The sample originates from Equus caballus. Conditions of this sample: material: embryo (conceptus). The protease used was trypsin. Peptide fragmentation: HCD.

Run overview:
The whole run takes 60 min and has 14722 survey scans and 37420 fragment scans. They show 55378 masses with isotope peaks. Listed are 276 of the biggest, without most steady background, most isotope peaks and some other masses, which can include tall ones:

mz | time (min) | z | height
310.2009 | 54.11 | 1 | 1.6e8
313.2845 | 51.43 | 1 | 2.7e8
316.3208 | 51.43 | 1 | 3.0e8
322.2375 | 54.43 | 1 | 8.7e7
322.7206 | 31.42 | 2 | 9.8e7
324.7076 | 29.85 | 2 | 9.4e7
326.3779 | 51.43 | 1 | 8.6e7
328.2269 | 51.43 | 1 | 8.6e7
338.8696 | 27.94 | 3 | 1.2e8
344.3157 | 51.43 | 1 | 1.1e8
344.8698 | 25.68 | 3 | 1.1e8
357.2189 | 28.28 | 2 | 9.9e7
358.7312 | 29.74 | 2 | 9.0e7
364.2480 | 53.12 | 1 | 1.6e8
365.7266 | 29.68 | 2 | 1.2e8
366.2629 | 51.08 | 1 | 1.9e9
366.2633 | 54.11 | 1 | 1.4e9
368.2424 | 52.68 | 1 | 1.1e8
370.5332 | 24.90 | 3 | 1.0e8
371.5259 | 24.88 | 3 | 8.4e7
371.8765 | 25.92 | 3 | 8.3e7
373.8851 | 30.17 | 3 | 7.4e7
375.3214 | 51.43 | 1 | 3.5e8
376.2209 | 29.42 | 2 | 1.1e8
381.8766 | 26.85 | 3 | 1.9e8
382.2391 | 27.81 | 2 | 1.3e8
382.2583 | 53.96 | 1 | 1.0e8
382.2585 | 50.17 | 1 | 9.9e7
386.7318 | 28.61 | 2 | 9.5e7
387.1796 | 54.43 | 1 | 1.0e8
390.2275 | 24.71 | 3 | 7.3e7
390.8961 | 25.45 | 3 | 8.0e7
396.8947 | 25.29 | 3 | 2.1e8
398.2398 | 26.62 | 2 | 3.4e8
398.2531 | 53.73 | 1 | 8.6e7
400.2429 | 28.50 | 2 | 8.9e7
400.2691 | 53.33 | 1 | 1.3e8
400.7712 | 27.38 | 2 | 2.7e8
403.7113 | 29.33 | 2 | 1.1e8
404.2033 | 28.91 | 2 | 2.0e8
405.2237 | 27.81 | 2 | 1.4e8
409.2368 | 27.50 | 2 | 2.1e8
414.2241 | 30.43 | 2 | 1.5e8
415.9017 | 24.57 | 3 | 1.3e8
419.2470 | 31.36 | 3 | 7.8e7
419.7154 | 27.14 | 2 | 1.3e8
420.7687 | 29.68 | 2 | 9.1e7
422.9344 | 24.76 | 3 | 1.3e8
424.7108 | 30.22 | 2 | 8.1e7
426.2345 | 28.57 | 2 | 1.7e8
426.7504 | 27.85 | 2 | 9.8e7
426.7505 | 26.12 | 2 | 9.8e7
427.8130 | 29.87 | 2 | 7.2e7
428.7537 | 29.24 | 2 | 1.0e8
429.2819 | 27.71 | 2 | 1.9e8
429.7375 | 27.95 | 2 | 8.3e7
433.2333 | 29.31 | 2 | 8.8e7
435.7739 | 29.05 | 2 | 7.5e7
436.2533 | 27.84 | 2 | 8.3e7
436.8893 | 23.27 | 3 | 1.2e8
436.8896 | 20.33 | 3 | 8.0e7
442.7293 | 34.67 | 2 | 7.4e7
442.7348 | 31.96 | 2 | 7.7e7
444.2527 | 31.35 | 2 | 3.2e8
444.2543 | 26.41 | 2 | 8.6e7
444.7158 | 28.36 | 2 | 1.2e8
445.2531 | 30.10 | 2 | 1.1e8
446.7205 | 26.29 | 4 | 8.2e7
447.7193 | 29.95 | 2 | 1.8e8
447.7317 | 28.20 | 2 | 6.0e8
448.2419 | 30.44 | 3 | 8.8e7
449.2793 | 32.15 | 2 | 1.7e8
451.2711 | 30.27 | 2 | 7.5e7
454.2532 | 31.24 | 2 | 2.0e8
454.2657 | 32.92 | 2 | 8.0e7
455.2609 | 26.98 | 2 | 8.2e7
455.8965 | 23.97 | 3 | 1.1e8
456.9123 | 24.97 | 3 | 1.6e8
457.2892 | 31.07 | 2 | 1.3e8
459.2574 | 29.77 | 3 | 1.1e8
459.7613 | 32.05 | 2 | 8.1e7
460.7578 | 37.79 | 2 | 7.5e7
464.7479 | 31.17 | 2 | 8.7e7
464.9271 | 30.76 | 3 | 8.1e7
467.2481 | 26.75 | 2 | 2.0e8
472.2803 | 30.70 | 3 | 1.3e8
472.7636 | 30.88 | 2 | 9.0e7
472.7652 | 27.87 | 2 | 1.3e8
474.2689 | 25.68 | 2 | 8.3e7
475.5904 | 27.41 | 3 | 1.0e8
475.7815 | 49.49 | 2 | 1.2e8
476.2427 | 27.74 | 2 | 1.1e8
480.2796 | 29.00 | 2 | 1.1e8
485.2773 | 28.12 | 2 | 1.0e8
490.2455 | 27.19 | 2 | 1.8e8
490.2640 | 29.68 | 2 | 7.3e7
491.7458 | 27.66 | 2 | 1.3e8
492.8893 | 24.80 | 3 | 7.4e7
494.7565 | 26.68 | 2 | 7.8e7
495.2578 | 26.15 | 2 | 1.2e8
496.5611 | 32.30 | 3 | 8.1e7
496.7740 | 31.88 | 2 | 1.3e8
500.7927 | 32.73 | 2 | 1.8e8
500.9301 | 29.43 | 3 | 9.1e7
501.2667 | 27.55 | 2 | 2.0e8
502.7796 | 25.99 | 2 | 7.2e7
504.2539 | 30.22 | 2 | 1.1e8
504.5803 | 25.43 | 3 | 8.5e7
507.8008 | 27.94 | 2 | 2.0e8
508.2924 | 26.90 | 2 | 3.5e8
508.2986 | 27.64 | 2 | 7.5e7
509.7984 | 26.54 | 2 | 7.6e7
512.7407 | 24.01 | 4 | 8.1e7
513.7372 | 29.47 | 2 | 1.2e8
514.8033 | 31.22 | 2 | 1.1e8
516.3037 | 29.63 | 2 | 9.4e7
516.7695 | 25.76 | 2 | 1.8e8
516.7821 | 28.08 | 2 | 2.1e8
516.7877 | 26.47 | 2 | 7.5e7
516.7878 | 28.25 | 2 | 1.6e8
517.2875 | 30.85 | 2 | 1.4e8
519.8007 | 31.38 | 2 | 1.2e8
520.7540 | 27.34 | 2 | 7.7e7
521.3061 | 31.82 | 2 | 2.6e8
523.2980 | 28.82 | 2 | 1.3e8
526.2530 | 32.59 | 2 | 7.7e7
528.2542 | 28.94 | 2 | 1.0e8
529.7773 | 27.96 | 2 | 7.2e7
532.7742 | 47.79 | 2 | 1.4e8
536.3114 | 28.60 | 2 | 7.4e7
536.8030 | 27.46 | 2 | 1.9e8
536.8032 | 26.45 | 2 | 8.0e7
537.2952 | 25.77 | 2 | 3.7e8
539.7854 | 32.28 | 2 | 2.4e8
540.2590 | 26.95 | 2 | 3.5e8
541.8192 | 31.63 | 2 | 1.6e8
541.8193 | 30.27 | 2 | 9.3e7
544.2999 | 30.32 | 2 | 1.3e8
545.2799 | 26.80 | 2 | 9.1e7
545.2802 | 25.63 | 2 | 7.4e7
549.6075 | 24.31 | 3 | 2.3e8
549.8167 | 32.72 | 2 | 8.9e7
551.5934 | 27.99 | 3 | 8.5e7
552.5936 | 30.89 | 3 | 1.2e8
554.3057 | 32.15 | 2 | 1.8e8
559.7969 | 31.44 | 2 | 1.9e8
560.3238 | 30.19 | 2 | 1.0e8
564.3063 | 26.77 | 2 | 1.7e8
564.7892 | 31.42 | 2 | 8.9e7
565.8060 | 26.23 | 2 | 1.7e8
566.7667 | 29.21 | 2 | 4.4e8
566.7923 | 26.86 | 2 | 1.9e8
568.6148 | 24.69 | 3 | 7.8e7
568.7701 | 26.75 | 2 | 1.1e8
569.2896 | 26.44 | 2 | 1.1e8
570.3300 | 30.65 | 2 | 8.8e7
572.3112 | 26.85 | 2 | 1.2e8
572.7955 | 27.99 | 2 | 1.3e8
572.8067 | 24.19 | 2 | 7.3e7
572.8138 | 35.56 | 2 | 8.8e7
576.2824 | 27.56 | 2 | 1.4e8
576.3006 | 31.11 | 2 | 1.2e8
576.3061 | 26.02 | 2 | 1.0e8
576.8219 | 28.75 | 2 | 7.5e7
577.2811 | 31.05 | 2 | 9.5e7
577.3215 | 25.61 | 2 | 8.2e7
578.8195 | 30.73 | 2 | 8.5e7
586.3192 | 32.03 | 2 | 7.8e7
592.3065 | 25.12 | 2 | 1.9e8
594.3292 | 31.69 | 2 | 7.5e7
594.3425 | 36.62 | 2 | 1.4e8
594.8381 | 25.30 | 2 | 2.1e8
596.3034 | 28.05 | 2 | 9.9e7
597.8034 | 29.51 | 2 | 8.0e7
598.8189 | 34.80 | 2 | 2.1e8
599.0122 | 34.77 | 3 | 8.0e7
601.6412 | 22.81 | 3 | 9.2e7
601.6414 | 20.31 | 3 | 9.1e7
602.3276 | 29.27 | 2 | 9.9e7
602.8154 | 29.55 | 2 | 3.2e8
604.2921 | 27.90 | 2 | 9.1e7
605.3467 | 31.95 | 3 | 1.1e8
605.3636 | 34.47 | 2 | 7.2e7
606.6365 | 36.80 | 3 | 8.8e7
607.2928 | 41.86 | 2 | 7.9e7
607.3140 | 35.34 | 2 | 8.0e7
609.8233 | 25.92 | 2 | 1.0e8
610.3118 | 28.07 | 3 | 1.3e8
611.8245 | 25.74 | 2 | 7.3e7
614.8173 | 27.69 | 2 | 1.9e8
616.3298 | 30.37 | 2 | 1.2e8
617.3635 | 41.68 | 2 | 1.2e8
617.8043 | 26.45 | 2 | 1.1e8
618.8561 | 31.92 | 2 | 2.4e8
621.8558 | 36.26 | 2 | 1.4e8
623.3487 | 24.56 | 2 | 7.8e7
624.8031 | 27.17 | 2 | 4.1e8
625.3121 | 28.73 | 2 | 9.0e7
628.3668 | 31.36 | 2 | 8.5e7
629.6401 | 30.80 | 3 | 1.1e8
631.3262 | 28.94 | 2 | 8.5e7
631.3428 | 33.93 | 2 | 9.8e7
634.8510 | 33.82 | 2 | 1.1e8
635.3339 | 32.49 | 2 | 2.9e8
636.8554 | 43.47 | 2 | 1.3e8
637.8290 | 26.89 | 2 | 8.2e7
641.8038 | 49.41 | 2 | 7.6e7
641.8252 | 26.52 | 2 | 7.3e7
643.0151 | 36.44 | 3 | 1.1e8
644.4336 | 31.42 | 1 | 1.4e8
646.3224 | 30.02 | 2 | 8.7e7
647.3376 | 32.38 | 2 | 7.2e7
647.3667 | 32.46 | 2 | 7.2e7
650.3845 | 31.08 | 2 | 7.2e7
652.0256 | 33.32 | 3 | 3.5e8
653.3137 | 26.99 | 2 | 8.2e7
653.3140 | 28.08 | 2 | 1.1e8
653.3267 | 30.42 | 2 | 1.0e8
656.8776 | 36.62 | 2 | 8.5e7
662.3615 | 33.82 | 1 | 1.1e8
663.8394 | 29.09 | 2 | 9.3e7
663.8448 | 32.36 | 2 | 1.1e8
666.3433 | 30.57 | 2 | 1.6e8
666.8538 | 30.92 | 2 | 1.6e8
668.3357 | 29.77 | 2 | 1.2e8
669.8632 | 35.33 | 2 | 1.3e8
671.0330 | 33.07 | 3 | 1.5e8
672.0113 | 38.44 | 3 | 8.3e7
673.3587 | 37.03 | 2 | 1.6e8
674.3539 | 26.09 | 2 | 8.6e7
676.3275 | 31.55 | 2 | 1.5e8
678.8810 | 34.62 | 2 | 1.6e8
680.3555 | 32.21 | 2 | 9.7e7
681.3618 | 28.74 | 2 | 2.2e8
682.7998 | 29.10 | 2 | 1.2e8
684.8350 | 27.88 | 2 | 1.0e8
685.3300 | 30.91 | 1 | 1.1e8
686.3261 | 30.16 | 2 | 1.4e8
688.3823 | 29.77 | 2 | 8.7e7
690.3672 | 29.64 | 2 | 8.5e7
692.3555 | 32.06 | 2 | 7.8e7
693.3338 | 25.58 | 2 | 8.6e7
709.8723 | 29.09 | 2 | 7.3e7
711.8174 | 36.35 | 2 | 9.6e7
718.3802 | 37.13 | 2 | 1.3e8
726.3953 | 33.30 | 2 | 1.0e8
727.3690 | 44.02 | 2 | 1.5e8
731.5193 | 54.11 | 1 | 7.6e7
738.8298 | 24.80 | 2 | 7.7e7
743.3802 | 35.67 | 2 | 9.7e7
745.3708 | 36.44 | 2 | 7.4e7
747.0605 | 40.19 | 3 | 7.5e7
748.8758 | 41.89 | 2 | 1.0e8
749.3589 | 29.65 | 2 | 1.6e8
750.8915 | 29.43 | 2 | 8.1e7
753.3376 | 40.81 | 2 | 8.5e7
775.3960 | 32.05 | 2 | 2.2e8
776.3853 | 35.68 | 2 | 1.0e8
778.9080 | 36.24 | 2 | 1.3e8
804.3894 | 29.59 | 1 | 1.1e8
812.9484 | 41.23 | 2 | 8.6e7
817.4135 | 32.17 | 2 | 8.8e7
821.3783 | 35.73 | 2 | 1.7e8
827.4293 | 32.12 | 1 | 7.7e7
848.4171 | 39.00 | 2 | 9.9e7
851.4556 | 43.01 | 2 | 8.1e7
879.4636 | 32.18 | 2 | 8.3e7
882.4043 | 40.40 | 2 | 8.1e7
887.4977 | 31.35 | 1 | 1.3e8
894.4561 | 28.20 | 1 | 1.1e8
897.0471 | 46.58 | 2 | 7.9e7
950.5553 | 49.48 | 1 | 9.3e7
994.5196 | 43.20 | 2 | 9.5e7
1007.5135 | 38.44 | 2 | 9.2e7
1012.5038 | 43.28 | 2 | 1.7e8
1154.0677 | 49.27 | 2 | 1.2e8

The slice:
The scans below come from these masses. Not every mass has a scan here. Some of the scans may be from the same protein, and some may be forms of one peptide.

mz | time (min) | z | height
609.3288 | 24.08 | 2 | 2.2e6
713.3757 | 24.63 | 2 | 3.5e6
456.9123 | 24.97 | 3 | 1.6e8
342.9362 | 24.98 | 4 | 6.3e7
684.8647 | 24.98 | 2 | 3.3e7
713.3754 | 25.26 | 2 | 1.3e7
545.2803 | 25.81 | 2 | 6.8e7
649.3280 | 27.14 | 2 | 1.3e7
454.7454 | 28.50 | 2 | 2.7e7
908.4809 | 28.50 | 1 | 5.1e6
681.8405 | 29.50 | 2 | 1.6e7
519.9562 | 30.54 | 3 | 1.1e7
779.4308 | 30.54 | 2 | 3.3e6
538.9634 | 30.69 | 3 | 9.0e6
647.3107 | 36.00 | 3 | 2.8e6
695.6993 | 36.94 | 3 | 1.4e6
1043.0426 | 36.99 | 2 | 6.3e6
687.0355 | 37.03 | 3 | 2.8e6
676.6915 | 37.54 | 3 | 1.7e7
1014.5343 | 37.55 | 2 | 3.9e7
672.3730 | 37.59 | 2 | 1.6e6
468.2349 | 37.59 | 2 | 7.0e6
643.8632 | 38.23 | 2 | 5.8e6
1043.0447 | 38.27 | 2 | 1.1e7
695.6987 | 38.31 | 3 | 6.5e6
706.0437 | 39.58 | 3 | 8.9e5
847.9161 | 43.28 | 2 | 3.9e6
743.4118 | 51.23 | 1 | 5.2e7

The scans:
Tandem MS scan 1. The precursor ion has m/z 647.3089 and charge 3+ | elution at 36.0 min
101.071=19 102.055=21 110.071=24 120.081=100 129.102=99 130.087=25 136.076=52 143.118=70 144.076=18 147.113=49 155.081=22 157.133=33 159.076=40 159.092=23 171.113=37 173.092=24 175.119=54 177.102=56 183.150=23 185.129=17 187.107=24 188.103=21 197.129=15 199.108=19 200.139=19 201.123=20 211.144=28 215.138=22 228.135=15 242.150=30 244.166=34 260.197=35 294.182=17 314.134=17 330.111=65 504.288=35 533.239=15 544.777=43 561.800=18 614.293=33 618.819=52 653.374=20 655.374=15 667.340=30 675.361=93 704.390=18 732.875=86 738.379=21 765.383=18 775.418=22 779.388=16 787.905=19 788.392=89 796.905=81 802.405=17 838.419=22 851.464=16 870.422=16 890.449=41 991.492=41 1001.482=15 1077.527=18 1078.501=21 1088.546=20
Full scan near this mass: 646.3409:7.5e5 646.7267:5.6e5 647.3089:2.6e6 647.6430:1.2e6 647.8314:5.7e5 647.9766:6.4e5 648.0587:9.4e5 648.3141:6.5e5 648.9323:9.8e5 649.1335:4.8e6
Annotation: 675.361 y11²⁺ | 788.392 y13-NH3²⁺ | 732.875 y12²⁺ | 796.905 y13²⁺ | 330.111 b3-H2O | 175.119 y1 | 136.076 imm. Y | 618.819 y10²⁺ | 504.288 y8²⁺ | 667.340 y5 | 173.092 a2 | 838.419 y14-CH4SO²⁺ | 738.379 y6 | 102.055 a1 | 787.905 y13-H2O²⁺ | 101.071 imm. Q | 561.800 y9²⁺ | 851.464 y7 | 870.422 y14²⁺
Top candidate: EAM[Oxidation]QDLNDRLASYLER
Assignment confidence: high
Further peaks fit a co-eluting peptide: GFPTDATLDDIK/2 at m/z 646.82, with 147.113 y1 | 260.197 y2 | 775.418 y7 | 890.449 y8 | 991.492 y9 | 1088.546 y10

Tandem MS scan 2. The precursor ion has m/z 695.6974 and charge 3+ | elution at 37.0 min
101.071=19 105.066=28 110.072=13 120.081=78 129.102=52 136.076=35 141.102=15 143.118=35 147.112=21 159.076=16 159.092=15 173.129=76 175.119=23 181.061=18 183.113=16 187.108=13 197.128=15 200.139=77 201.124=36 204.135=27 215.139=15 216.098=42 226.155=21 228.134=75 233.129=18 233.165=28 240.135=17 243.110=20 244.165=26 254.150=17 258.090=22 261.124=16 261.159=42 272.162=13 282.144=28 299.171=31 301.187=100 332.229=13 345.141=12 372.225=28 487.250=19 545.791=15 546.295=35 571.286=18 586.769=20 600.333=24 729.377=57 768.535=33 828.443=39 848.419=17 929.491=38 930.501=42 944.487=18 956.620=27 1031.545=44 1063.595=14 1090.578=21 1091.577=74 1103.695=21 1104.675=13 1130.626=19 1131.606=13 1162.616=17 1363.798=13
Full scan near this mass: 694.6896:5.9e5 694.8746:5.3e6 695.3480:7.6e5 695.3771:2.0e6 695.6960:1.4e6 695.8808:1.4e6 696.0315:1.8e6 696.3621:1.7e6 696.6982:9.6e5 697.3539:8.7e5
Annotation: 301.187 a3 | 173.129 a2 | 729.377 y6 | 129.102 y1-H2O | 930.501 y8 isotope | 828.443 y7 | 929.491 y8 | 201.124 b2 | 244.165 y2 | 600.333 y5 | 147.112 y1 | 226.155 y2-H2O | 487.250 y4 | 101.071 imm. Q | 571.286 b5 | 183.113 b2-H2O
Top candidate: SLQNQITNSGLTVELD[Carbamidomethyl]APK
Assignment confidence: very low
Lower-ranked matches: SLQNQITNSGLTVELDAPK[Carbamidomethyl], very low

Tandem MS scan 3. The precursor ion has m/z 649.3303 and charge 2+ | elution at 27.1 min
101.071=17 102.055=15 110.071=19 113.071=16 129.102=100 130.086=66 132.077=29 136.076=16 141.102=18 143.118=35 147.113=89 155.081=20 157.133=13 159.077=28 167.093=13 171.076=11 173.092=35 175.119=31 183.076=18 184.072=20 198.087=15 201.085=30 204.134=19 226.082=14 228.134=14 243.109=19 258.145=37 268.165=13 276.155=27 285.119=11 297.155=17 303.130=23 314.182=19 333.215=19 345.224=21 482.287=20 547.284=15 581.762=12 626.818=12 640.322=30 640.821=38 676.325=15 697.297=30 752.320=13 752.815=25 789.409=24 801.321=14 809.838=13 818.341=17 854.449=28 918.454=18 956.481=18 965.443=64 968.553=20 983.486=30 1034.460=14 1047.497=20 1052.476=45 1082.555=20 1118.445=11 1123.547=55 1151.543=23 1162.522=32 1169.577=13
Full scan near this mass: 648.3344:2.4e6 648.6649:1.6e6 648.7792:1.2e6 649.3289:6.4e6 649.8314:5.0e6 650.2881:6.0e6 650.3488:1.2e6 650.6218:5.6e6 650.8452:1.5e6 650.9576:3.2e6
Annotation: 1123.547 b10 | 640.821 prec-NH3²⁺ | 175.119 y1 | 640.322 prec-H2O²⁺ | 983.486 y8 | 854.449 y7 | 345.224 y3 | 1082.555 y9 | 482.287 y4 | 110.071 imm. H | 297.155 b3-H2O | 101.071 a1 | 198.087 b2-H2O | 102.055 imm. E | 1169.577 y10
Top candidate: QSVESD[Carbamidomethyl]IHGLR
Assignment confidence: medium

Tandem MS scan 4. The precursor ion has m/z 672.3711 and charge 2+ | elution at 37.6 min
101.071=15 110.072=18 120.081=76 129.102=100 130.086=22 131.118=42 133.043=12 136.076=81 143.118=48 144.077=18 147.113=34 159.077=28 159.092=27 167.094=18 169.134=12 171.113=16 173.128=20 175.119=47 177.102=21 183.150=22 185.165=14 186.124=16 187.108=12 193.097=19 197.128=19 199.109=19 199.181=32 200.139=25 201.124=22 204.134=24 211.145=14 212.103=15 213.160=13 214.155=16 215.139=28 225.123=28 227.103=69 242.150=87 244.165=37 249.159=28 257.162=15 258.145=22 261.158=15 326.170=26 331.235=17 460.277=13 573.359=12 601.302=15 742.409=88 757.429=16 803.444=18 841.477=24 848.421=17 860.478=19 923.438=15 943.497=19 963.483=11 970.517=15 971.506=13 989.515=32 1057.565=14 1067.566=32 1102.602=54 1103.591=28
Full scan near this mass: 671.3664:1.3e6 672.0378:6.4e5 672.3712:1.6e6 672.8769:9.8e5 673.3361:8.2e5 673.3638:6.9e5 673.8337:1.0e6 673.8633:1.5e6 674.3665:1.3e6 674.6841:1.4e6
Annotation: 129.102 y1-H2O | 242.150 b2 | 1102.602 y9 | 147.113 y1 | 989.515 y8 | 225.123 b2-NH3 | 130.086 y1-NH3 | 860.478 y7 | 331.235 y3 | 214.155 a2 | 101.071 imm. Q | 971.506 y8-H2O | 460.277 y4 | 573.359 y5
Top candidate: LQLETE[Carbamidomethyl]IEALK
Assignment confidence: low
Lower-ranked matches: LQLE[Carbamidomethyl]TEIEALK, very low

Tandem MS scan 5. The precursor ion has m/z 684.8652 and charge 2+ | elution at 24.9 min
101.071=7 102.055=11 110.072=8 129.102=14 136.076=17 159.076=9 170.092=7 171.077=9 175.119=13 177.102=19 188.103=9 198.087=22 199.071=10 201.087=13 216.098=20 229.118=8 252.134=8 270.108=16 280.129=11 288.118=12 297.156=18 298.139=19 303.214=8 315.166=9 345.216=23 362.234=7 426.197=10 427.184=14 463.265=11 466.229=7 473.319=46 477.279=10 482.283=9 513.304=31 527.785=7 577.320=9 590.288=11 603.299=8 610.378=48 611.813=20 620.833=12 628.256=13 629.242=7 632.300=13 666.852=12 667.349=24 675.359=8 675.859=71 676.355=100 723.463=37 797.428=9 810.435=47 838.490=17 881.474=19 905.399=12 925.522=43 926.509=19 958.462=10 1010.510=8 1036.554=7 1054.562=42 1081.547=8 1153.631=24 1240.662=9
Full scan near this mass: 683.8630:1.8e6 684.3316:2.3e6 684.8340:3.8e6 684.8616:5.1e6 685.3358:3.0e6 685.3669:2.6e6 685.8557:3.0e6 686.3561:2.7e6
Annotation: 676.355 prec-NH3²⁺ | 675.859 prec-H2O²⁺ | 610.378 y5 | 473.319 y4 | 925.522 y8 | 1054.562 y9 | 723.463 y6 | 1153.631 y10 | 198.087 b2-H2O | 216.098 b2 | 611.813 b11²⁺ | 298.139 b3-NH3 | 297.156 b3-H2O | 838.490 y7 | 129.102 y1-H2O | 427.184 b4-NH3 | 628.256 b6-H2O | 620.833 y11²⁺ | 102.055 imm. E | 463.265 y8²⁺ | 426.197 b4-H2O | 199.071 b2-NH3 | 315.166 b3 | 188.103 a2 | 1240.662 y11 | 577.320 y10²⁺ | 303.214 y2 | 603.299 b11-NH3²⁺ | 110.072 imm. H | 229.118 int(VE) | 527.785 y9²⁺ | 101.071 a1 | 362.234 y6²⁺ | 1036.554 y9-H2O | 629.242 b6-NH3
Top candidate: QSVESDIHGLRK
Assignment confidence: high
Further peaks fit a co-eluting peptide: ASEAEAPAEPAPTK/2 at m/z 684.84, with 159.076 b2 | 288.118 b3 | 345.216 y3 | 513.304 y5 | 810.435 y8 | 881.474 y9 | 1010.510 y10 | 1081.547 y11

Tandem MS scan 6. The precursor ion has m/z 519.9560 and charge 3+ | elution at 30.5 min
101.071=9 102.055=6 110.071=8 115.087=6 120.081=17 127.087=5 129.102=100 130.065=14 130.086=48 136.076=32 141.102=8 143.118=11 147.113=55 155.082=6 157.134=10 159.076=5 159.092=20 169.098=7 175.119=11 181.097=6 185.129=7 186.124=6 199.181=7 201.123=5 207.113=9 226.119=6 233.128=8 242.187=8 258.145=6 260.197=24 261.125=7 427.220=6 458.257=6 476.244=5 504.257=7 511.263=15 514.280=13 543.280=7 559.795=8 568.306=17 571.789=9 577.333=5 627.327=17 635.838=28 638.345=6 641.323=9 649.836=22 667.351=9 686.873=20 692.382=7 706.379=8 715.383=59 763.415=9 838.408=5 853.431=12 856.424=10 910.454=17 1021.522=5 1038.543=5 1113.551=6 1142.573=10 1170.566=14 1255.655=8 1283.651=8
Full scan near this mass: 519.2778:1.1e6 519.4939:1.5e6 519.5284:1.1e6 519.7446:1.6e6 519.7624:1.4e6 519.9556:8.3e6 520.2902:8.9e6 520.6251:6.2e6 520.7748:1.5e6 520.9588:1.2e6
Annotation: 129.102 y1-H2O | 715.383 y12²⁺ | 147.113 y1 | 130.086 y1-NH3 | 136.076 imm. Y | 260.197 y2 | 649.836 b11²⁺ | 686.873 y11²⁺ | 159.092 imm. W | 568.306 b10²⁺ | 511.263 b9-NH3²⁺ | 514.280 prec-NH3³⁺ | 101.071 imm. Q | 763.415 y6 | 641.323 b11-NH3²⁺ | 559.795 b10-NH3²⁺ | 706.379 b12²⁺ | 242.187 y2-H2O | 233.128 int(PY-CO) | 261.125 int(PY) | 169.098 b2-NH3 | 186.124 b2 | 226.119 int(PQ) | 638.345 y10²⁺ | 155.082 int(GP) | 1038.543 b9 | 1021.522 b9-NH3 | 577.333 y5 | 127.087 int(GP-CO)
Top candidate: KGPQIRDWGPYLK
Assignment confidence: high

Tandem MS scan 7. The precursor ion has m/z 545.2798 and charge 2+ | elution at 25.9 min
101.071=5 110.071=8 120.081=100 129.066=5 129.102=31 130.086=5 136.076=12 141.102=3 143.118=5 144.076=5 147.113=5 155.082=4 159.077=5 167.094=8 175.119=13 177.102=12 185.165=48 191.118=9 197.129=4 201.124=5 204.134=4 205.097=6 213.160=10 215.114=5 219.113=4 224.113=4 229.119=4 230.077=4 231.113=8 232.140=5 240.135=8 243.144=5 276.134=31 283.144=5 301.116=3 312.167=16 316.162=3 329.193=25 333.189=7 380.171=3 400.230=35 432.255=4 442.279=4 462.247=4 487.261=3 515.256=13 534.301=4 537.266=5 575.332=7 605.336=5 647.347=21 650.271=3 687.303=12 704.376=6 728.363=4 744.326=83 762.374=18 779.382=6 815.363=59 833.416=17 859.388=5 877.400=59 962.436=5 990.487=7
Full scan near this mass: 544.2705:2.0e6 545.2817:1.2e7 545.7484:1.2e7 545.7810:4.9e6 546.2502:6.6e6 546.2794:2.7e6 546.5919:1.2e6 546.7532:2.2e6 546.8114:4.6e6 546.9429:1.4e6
Annotation: none
Top candidate: none found

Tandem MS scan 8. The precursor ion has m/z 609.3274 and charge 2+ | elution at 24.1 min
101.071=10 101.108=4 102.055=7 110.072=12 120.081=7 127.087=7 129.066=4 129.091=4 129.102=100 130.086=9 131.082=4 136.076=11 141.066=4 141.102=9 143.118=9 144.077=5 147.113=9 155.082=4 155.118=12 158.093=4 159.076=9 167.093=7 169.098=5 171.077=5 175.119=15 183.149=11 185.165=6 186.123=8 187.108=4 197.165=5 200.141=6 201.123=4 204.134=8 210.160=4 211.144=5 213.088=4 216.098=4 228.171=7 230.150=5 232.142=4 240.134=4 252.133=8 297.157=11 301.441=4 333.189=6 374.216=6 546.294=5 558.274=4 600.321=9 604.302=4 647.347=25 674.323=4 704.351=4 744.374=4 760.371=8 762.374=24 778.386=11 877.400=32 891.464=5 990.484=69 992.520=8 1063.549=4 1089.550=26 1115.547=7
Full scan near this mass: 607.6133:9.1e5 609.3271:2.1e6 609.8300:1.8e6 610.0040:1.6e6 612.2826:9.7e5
Annotation: none
Top candidate: not identified

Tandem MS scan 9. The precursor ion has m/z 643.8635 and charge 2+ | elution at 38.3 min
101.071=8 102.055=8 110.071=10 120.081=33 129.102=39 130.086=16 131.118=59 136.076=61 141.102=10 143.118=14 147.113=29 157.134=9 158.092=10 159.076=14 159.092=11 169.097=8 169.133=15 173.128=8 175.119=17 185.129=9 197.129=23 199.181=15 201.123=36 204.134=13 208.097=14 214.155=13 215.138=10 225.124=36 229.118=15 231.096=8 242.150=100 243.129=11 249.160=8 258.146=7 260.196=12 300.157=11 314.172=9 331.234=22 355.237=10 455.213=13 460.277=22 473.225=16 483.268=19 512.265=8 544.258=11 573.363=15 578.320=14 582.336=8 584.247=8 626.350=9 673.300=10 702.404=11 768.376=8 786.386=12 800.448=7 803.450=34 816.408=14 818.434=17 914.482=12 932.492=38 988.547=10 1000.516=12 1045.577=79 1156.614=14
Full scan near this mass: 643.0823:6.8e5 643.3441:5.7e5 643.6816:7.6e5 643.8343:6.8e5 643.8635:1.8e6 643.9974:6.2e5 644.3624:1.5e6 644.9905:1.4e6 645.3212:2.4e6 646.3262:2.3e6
Annotation: 242.150 b2 | 1045.577 y9 | 129.102 y1-H2O | 932.492 y8 | 225.124 b2-NH3 | 803.450 y7 | 147.113 y1 | 331.234 y3 | 460.277 y4 | 130.086 y1-NH3 | 473.225 int(LETE) | 573.363 y5 | 578.320 y10-H2O²⁺ | 1156.614 y10-NH3 | 214.155 a2 | 260.196 y2 | 914.482 y8-H2O | 702.404 y6 | 355.237 b3 | 157.134 int(AL-CO) | 314.172 int(IEA) | 185.129 int(AL) | 231.096 int(ET) | 102.055 imm. E | 101.071 imm. Q
Top candidate: LQLETEIEALK
Assignment confidence: high

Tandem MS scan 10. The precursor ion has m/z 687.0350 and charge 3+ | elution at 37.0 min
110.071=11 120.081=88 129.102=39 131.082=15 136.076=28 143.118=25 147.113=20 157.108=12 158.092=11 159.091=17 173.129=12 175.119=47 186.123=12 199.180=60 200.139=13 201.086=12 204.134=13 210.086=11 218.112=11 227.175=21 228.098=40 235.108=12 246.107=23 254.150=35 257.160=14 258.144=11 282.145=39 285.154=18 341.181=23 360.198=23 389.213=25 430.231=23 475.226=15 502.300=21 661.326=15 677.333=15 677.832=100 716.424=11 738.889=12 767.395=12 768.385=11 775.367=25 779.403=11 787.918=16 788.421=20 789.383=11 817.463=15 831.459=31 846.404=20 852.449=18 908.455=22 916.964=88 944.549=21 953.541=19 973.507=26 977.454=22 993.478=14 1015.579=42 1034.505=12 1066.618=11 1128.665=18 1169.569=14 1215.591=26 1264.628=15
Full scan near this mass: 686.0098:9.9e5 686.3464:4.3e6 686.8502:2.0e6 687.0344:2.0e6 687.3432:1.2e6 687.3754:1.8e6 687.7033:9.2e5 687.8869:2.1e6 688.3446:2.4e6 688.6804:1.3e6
Annotation: 916.964 y16²⁺ | 120.081 imm. F | 199.180 a2 | 175.119 y1 | 973.507 y17²⁺ | 775.367 y7 | 360.198 y3 | 908.455 y16-NH3²⁺ | 227.175 b2 | 846.404 y8 | 788.421 y14²⁺ isotope | 953.541 b8 | 852.449 y15²⁺ | 787.918 y14²⁺ | 661.326 y6 | 475.226 y4 | 993.478 y9 | 157.108 y1-H2O | 158.092 y1-NH3 | 779.403 y14-NH3²⁺ | 1066.618 b9
Top candidate: IIEELRAQIFANSVDNAR
Assignment confidence: high

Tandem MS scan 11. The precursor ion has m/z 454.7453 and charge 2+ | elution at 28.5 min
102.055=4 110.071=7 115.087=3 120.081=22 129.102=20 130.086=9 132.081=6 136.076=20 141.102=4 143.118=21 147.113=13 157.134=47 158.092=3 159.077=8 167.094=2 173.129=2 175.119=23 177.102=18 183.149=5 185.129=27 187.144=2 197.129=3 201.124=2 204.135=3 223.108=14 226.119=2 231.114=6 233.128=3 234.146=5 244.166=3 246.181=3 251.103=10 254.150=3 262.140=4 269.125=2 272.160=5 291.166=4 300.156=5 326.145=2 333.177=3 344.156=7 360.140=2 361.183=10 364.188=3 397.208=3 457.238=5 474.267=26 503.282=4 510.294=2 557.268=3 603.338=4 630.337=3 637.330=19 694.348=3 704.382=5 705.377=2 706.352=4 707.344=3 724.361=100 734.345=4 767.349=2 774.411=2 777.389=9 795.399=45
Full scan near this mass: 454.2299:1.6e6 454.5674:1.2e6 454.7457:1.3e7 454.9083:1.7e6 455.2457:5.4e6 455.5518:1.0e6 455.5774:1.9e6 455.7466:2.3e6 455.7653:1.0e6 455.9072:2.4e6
Annotation: 724.361 y5 | 157.134 a2 | 795.399 y6 | 185.129 b2 | 474.267 y3 | 175.119 y1 | 136.076 imm. Y | 637.330 y4 | 223.108 int(SY-CO) | 251.103 int(SY) | 361.183 y2 | 777.389 y6-H2O | 159.077 int(AS) | 344.156 y2-NH3 | 272.160 b3 | 457.238 y3-NH3 | 300.156 int(LE[Carbamidomethyl]) | 706.352 y5-H2O | 254.150 b3-H2O | 158.092 y1-NH3 | 244.166 a3 | 364.188 int(SYL)
Top candidate: LASYLE[Carbamidomethyl]R
Assignment confidence: fairly high

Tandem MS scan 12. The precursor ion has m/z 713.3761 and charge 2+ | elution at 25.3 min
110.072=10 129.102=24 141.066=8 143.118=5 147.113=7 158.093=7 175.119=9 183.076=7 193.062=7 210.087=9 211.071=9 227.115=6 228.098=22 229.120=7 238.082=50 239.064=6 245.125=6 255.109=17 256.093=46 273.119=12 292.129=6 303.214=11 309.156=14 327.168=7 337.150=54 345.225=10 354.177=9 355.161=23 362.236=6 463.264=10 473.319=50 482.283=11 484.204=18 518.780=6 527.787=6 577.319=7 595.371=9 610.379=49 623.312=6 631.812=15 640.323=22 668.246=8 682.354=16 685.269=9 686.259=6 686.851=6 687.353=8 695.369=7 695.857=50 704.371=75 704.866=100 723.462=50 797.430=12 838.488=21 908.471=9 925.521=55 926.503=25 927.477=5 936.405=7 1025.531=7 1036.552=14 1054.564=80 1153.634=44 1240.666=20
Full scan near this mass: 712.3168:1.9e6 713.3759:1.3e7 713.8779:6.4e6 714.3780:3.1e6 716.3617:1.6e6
Annotation: 704.866 prec-NH3²⁺ | 1054.564 y9 | 704.371 prec-H2O²⁺ | 925.521 y8 | 723.462 y6 | 473.319 y4 | 610.379 y5 | 256.093 b2-NH3 | 1153.634 y10 | 129.102 y1-H2O | 355.161 b3-NH3 | 640.323 b11²⁺ | 838.488 y7 | 1240.666 y11 | 484.204 b4-NH3 | 255.109 b2-H2O | 631.812 b11-NH3²⁺ | 1036.552 y9-H2O | 273.119 b2 | 303.214 y2 | 110.072 imm. H | 463.264 y8²⁺ | 354.177 b3-H2O | 147.113 y1 | 158.093 a1 | 577.319 y10²⁺ | 229.120 int(VE) | 936.405 b8-NH3 | 245.125 a2 | 527.787 y9²⁺ | 518.780 y9-H2O²⁺ | 686.259 b6-NH3 | 362.236 y6²⁺
Top candidate: [Carbamidomethyl]-QSVESDIHGLRK
Assignment confidence: low

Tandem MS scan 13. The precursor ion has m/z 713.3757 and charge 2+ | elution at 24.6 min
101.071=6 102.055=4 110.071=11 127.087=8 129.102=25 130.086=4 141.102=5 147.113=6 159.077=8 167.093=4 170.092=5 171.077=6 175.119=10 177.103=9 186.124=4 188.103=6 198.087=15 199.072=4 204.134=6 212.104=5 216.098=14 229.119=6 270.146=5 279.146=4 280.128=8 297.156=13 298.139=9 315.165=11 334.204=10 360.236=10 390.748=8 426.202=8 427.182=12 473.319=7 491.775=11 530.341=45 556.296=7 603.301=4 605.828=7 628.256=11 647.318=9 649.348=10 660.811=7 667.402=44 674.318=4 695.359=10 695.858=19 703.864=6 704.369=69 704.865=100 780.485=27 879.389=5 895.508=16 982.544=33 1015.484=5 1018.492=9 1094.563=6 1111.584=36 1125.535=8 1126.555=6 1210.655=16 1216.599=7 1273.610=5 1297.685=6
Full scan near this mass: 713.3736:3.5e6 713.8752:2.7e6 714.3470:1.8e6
Annotation: none
Top candidate: unassigned

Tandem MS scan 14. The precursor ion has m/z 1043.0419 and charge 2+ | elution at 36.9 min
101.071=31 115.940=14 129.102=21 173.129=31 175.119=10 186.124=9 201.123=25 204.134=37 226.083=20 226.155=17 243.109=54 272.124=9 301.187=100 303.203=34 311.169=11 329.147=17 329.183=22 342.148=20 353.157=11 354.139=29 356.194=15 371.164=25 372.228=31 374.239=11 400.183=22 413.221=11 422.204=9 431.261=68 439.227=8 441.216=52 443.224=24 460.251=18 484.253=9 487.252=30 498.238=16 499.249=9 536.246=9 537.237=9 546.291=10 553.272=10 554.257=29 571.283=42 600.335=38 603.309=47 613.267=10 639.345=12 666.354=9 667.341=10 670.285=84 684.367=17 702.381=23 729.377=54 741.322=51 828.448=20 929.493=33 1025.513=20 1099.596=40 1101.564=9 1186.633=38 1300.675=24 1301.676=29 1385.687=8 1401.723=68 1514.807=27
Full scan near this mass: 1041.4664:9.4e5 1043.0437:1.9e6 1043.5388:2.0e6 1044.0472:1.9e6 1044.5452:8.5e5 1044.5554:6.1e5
Annotation: none
Top candidate: none found

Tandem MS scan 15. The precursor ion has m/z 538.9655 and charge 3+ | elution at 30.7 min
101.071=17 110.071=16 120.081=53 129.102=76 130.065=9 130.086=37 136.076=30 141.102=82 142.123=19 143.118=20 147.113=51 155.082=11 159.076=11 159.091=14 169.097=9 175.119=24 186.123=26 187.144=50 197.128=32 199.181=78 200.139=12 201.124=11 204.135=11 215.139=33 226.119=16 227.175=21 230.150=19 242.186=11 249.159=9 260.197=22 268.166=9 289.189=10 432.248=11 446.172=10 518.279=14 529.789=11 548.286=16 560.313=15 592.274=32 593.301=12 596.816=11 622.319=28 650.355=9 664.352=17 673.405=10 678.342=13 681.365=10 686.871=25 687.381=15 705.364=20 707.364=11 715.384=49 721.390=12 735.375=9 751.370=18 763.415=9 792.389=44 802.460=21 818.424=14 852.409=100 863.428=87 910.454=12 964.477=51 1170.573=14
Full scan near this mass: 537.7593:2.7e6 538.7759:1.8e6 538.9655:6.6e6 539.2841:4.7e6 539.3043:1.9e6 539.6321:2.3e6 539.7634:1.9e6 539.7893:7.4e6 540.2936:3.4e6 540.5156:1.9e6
Compared with scan 6, the neutral mass is about 57.03 Da heavier. The peaks in common include that scan's y1, y2, y6, y11²⁺ and y12²⁺. Moved by the same mass, divided by the ion's charge: that scan's b10²⁺ to 596.816, b11²⁺ to 678.342.
Annotation: 129.102 y1-H2O | 147.113 y1 | 715.384 y12²⁺ | 130.086 y1-NH3 | 136.076 imm. Y | 186.123 b1 | 686.871 y11²⁺ | 260.197 y2 | 101.071 imm. Q | 226.119 b2-NH3 | 548.286 b9²⁺ | 560.313 y5-NH3 | 159.091 imm. W | 678.342 b11²⁺ | 242.186 y2-H2O | 596.816 b10²⁺ | 763.415 y6
Top candidate: [Carbamidomethyl]-KGPQIRDWGPYLK
Assignment confidence: medium
Lower-ranked matches: K[Carbamidomethyl]GPQIRDWGPYLK, very low

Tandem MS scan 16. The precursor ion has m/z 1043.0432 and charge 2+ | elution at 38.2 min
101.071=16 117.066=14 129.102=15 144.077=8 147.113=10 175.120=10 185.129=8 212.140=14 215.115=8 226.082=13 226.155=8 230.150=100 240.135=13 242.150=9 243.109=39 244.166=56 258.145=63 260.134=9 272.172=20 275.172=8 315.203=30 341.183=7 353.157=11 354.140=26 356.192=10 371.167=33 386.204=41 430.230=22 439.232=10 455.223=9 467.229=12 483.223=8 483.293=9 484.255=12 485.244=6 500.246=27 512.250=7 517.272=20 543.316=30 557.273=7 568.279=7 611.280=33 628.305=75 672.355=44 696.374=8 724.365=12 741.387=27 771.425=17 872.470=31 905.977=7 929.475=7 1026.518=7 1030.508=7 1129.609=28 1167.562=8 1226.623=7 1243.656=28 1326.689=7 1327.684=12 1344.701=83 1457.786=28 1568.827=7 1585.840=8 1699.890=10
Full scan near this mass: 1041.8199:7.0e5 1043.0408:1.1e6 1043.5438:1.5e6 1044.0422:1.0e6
Annotation: 230.150 a2 | 1344.701 y13 | 628.305 b5 | 258.145 b2 | 244.166 y2 | 672.355 y6 | 386.204 b3 | 243.109 int(QN) | 371.167 int(QNQ) | 611.280 b5-NH3 | 872.470 y8 | 543.316 y5 | 315.203 y3 | 1243.656 y12 | 1457.786 y14 | 1129.609 y11 | 741.387 b6 | 500.246 b4 | 430.230 y4 | 771.425 y7 | 101.071 imm. Q | 129.102 y1-H2O | 117.066 a1 | 240.135 b2-H2O | 724.365 b6-NH3 | 1327.684 y13-NH3 | 484.255 int(LQNQ) | 356.192 int(LQN) | 147.113 y1 | 1699.890 y16 | 242.150 int(LQ) | 483.223 b4-NH3 | 215.115 int(QN-CO) | 1585.840 y15 | 226.155 y2-H2O | 1326.689 y13-H2O | 1568.827 y15-NH3 | 1226.623 y12-NH3
Top candidate: [Carbamidomethyl]-SLQNQITNSGLTVELDAPK
Assignment confidence: medium

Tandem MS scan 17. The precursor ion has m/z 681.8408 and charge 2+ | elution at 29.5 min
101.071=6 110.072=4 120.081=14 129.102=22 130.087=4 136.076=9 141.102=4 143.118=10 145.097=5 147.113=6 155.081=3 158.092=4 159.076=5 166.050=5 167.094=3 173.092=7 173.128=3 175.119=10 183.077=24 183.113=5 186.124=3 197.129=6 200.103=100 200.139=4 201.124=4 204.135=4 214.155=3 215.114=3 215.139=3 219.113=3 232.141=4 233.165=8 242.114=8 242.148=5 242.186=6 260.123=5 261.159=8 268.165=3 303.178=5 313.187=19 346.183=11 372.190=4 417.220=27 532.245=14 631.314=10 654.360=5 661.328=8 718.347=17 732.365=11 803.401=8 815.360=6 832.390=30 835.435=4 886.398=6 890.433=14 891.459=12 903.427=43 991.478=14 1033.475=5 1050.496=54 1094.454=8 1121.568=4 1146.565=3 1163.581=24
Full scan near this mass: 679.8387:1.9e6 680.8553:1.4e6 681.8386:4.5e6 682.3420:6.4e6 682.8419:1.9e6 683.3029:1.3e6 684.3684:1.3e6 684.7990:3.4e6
Annotation: none
Top candidate: unidentified

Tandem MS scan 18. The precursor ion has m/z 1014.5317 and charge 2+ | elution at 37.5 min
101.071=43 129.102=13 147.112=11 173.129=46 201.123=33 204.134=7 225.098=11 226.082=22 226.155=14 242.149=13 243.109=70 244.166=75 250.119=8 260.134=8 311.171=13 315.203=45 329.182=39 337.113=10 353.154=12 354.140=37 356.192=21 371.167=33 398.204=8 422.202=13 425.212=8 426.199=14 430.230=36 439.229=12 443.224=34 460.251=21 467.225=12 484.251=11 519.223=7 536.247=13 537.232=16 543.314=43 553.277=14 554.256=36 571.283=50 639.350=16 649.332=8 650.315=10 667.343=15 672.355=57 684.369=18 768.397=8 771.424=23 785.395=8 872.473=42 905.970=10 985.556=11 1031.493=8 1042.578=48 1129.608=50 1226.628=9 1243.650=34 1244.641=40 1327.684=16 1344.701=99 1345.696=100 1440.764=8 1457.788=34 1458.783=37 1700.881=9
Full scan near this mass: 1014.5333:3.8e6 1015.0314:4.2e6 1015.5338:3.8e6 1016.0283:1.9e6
Annotation: 1345.696 y13 isotope | 1344.701 y13 | 244.166 y2 | 243.109 int(QN) | 672.355 y6 | 1129.608 y11 | 571.283 b5 | 1042.578 y10 | 173.129 a2 | 315.203 y3 | 101.071 imm. Q | 543.314 y5 | 872.473 y8 | 329.182 b3 | 1458.783 y14 isotope | 430.230 y4 | 554.256 b5-NH3 | 1243.650 y12 | 443.224 b4 | 1457.788 y14 | 201.123 b2 | 371.167 int(QNQ) | 771.424 y7 | 356.192 int(LQN) | 684.369 b6 | 1327.684 y13-NH3 | 667.343 b6-NH3 | 226.155 y2-H2O | 553.277 b5-H2O | 426.199 b4-NH3 | 311.171 b3-H2O | 242.149 int(LQ) | 129.102 y1-H2O | 147.112 y1 | 985.556 y9 | 484.251 int(LQNQ) | 905.970 y17-NH3²⁺ | 1226.628 y12-NH3 | 425.212 b4-H2O | 1440.764 y14-NH3
Top candidate: SLQNQITNSGLTVELDAPK
Assignment confidence: high

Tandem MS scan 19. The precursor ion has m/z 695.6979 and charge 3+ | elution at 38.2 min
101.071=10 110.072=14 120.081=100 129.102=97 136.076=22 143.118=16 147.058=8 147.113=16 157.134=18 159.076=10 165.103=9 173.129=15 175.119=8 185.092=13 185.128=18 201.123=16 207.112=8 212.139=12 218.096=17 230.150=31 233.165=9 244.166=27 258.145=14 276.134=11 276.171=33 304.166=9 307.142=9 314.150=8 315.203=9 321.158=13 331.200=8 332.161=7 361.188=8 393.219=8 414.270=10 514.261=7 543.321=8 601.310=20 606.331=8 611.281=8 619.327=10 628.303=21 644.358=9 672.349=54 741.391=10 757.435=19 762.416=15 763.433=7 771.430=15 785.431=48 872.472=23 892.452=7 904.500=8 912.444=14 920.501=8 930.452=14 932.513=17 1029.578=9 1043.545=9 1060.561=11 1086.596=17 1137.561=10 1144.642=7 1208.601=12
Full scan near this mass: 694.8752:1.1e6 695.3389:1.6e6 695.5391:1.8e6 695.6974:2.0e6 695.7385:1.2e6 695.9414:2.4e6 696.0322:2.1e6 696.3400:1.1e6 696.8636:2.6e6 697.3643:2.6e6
Relative to scan 18, the neutral mass is about 57.02 Da heavier. Recurring here: scan 18's y1, y2, y3, y5, y6, y7 and y8. Moved by the same mass: that scan's b2 to 258.145, b5 to 628.303, b6 to 741.391.
Annotation: 129.102 y1-H2O | 672.349 y6 | 230.150 a2 | 244.166 y2 | 872.472 y8 | 628.303 b5 | 147.113 y1 | 771.430 y7 | 258.145 b2 | 101.071 imm. Q | 741.391 b6 | 315.203 y3 | 611.281 b5-NH3 | 543.321 y5
Top candidate: [Carbamidomethyl]-SLQNQITNSGLTVELDAPK
Assignment confidence: low

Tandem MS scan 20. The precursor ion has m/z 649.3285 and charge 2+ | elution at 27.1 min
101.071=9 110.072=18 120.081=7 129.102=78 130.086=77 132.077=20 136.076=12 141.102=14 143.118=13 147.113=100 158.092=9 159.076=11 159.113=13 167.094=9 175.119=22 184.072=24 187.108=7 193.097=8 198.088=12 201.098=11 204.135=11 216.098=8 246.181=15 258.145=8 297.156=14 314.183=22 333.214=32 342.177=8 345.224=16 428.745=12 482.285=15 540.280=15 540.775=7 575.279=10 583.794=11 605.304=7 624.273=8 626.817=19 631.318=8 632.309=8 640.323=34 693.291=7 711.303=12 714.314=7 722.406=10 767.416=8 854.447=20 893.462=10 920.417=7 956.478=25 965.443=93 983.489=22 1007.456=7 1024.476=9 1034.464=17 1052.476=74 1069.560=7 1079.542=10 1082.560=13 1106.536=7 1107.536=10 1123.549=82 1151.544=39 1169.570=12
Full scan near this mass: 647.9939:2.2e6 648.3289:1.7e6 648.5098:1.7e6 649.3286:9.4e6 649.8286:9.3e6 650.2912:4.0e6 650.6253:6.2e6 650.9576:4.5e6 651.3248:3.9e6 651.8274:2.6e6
Relative to scan 5, the neutral mass is about 71.07 Da lighter. Shared peaks include scan 5's b2. Shifted by that mass: that scan's y7 to 767.416 (y6 here), y8 to 854.447 (y7 here), y9 to 983.489 (y8 here), y10 to 1082.560 (y9 here).
Annotation: 1123.549 b10 | 640.323 prec-H2O²⁺ | 175.119 y1 | 983.489 y8 | 854.447 y7 | 110.072 imm. H | 345.224 y3 | 482.285 y4 | 297.156 b3-H2O | 1082.560 y9 | 198.088 b2-H2O | 158.092 y1-NH3 | 101.071 a1 | 767.416 y6 | 216.098 b2
Top candidate: QSVESD[Carbamidomethyl]IHGLR
Assignment confidence: medium

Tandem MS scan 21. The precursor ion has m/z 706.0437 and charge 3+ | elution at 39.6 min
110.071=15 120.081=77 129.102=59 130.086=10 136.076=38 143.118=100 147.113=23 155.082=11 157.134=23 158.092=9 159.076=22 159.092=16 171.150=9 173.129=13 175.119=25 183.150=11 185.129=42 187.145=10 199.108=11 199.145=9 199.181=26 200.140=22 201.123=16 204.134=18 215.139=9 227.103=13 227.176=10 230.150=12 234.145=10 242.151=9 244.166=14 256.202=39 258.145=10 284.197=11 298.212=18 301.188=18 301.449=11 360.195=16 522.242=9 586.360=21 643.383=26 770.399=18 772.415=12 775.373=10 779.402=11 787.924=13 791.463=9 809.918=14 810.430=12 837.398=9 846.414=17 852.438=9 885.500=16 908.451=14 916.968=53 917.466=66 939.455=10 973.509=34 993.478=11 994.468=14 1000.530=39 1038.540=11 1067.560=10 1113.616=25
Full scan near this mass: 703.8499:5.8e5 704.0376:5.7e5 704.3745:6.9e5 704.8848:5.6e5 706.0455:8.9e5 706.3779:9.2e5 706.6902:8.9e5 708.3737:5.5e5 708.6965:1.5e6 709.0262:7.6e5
Compared with scan 10, this peptide measures about 57.03 Da heavier. Recurring here: scan 10's y3, y7, y8, y9, y14²⁺, y15²⁺, y16²⁺ and y17²⁺. Shifted by that mass: that scan's b2 to 284.197.
Annotation: 143.118 a1 | 120.081 imm. F | 917.466 y16²⁺ isotope | 916.968 y16²⁺ | 256.202 a2 | 973.509 y17²⁺ | 175.119 y1 | 846.414 y8 | 360.195 y3 | 908.451 y16-NH3²⁺ | 787.924 y14²⁺ | 284.197 b2 | 993.478 y9 | 775.373 y7 | 158.092 y1-NH3 | 852.438 y15²⁺
Top candidate: [Carbamidomethyl]-IIEELRAQIFANSVDNAR
Assignment confidence: fairly high

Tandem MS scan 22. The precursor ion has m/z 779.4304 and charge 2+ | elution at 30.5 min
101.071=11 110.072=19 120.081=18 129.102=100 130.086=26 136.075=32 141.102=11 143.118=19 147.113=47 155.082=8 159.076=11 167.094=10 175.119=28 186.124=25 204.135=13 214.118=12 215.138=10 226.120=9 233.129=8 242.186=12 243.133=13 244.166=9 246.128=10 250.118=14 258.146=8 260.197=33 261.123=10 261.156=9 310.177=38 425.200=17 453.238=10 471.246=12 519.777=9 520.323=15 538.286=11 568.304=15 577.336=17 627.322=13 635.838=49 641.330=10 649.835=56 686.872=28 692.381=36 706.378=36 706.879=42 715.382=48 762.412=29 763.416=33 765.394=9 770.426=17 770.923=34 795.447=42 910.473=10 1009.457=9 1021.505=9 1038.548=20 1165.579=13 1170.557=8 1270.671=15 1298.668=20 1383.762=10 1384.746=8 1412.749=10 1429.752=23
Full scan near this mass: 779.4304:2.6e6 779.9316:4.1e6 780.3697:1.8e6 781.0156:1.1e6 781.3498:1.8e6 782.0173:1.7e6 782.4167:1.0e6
The same neutral mass as scan 6, in a different charge state and at about the same time. The peaks in common include scan 6's b11²⁺, b12²⁺, y1, y2, y5, y6, y11²⁺ and y12²⁺.
Annotation: 129.102 y1-H2O | 649.835 b11²⁺ | 715.382 y12²⁺ | 147.113 y1 | 795.447 b7 | 706.879 b12²⁺ isotope | 706.378 b12²⁺ | 770.923 prec-NH3²⁺ | 260.197 y2 | 763.416 y6 | 136.075 imm. Y | 686.872 y11²⁺ | 130.086 y1-NH3 | 186.124 b2 | 1429.752 y12 | 1038.548 b9 | 1298.668 b11 | 577.336 y5 | 770.426 prec-H2O²⁺ | 568.304 b10²⁺ | 1270.671 a11 | 242.186 y2-H2O | 101.071 imm. Q | 261.123 int(PY) | 519.777 b9²⁺ | 226.120 int(PQ) | 233.129 int(PY-CO) | 155.082 int(GP)
Top candidate: KGPQIRDWGPYLK
Assignment confidence: high

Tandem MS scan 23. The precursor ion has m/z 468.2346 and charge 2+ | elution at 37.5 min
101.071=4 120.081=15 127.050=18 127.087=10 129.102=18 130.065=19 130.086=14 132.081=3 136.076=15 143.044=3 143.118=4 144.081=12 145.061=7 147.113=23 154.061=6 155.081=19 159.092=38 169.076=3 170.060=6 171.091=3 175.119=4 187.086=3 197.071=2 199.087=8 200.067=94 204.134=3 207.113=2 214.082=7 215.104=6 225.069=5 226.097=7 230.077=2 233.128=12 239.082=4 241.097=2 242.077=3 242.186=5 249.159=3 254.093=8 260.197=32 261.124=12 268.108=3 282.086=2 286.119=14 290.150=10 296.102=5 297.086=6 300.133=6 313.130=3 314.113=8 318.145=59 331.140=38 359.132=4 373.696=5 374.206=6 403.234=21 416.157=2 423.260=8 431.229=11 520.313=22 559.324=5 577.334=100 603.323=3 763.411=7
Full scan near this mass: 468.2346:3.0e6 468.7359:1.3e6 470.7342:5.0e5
Against scan 6, the neutral mass is about 622.39 Da lighter. Recurring here: that scan's y1, y2, y5 and y6. Shifted by that mass: scan 6's b9 to 416.157 (b3 here).
Annotation: 577.334 y5 | 318.145 int(GPY) | 159.092 imm. W | 331.140 a2 | 260.197 y2 | 147.113 y1 | 520.313 y4 | 129.102 y1-H2O | 136.076 imm. Y | 130.086 y1-NH3 | 431.229 int(GPYL) | 423.260 y3 | 145.061 a1 | 763.411 y6 | 374.206 int(PYL) | 373.696 y6-NH3²⁺ | 242.186 y2-H2O | 359.132 b2 | 416.157 b3
Top candidate: [Carbamidomethyl]-DWGPYLK
Assignment confidence: low
Lower-ranked matches: D[Carbamidomethyl]WGPYLK, very low

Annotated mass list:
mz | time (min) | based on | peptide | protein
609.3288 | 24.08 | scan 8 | unassigned | -
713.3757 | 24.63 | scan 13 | unassigned | -
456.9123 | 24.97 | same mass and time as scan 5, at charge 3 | QSVESDIHGLRK | KRT18 (or a close relative)
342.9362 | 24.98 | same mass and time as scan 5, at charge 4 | QSVESDIHGLRK | KRT18 (or a close relative)
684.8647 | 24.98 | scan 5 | QSVESDIHGLRK | KRT18 (or a close relative)
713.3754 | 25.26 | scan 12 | [Carbamidomethyl]-QSVESDIHGLRK (only a guess) | KRT18 (or a close relative), if the peptide is right
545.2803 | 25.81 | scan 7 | unassigned | -
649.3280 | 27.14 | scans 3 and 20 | QSVESD[Carbamidomethyl]IHGLR (uncertain) | KRT18 (or a close relative), if the peptide is right
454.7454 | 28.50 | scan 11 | LASYLE[Carbamidomethyl]R | KRT18 (or a close relative)
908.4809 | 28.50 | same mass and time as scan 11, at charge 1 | LASYLE[Carbamidomethyl]R | KRT18 (or a close relative)
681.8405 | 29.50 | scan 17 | unassigned | -
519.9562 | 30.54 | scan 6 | KGPQIRDWGPYLK | KRT18 (or a close relative)
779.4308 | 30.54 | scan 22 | KGPQIRDWGPYLK | KRT18 (or a close relative)
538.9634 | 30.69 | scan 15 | [Carbamidomethyl]-KGPQIRDWGPYLK (site uncertain) | KRT18 (or a close relative)
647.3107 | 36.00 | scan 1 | EAM[Oxidation]QDLNDRLASYLER | KRT18 (or a close relative)
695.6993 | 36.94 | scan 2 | SLQNQITNSGLTVELD[Carbamidomethyl]APK (only a guess) | KRT18 (or a close relative), if the peptide is right
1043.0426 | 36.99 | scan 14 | unassigned | -
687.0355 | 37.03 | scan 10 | IIEELRAQIFANSVDNAR | KRT18 (or a close relative)
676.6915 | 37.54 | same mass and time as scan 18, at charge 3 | SLQNQITNSGLTVELDAPK | KRT18 (or a close relative)
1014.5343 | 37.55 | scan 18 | SLQNQITNSGLTVELDAPK | KRT18 (or a close relative)
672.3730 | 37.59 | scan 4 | LQLETE[Carbamidomethyl]IEALK (only a guess) | KRT18 (or a close relative), if the peptide is right
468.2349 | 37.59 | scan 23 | [Carbamidomethyl]-DWGPYLK (site uncertain) | KRT18 (or a close relative)
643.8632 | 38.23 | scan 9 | LQLETEIEALK | KRT18 (or a close relative)
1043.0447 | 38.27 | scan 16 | [Carbamidomethyl]-SLQNQITNSGLTVELDAPK (uncertain) | KRT18 (or a close relative), if the peptide is right
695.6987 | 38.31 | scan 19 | [Carbamidomethyl]-SLQNQITNSGLTVELDAPK (uncertain) | KRT18 (or a close relative), if the peptide is right
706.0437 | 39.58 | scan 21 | [Carbamidomethyl]-IIEELRAQIFANSVDNAR | KRT18 (or a close relative)
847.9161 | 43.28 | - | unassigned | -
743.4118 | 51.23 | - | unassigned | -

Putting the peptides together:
- Scans 1, 5, 6, 9, 10, 11, 15, 18, 21, 22 and 23: 8 peptides of Keratin 18 (KRT18, A0A9L0QY80). These scans cover residues 90-105, 127-157, 184-195, 205-215 and 231-249 of its 438 residues. Scans 2, 3, 4, 12, 16, 19 and 20 may belong here too.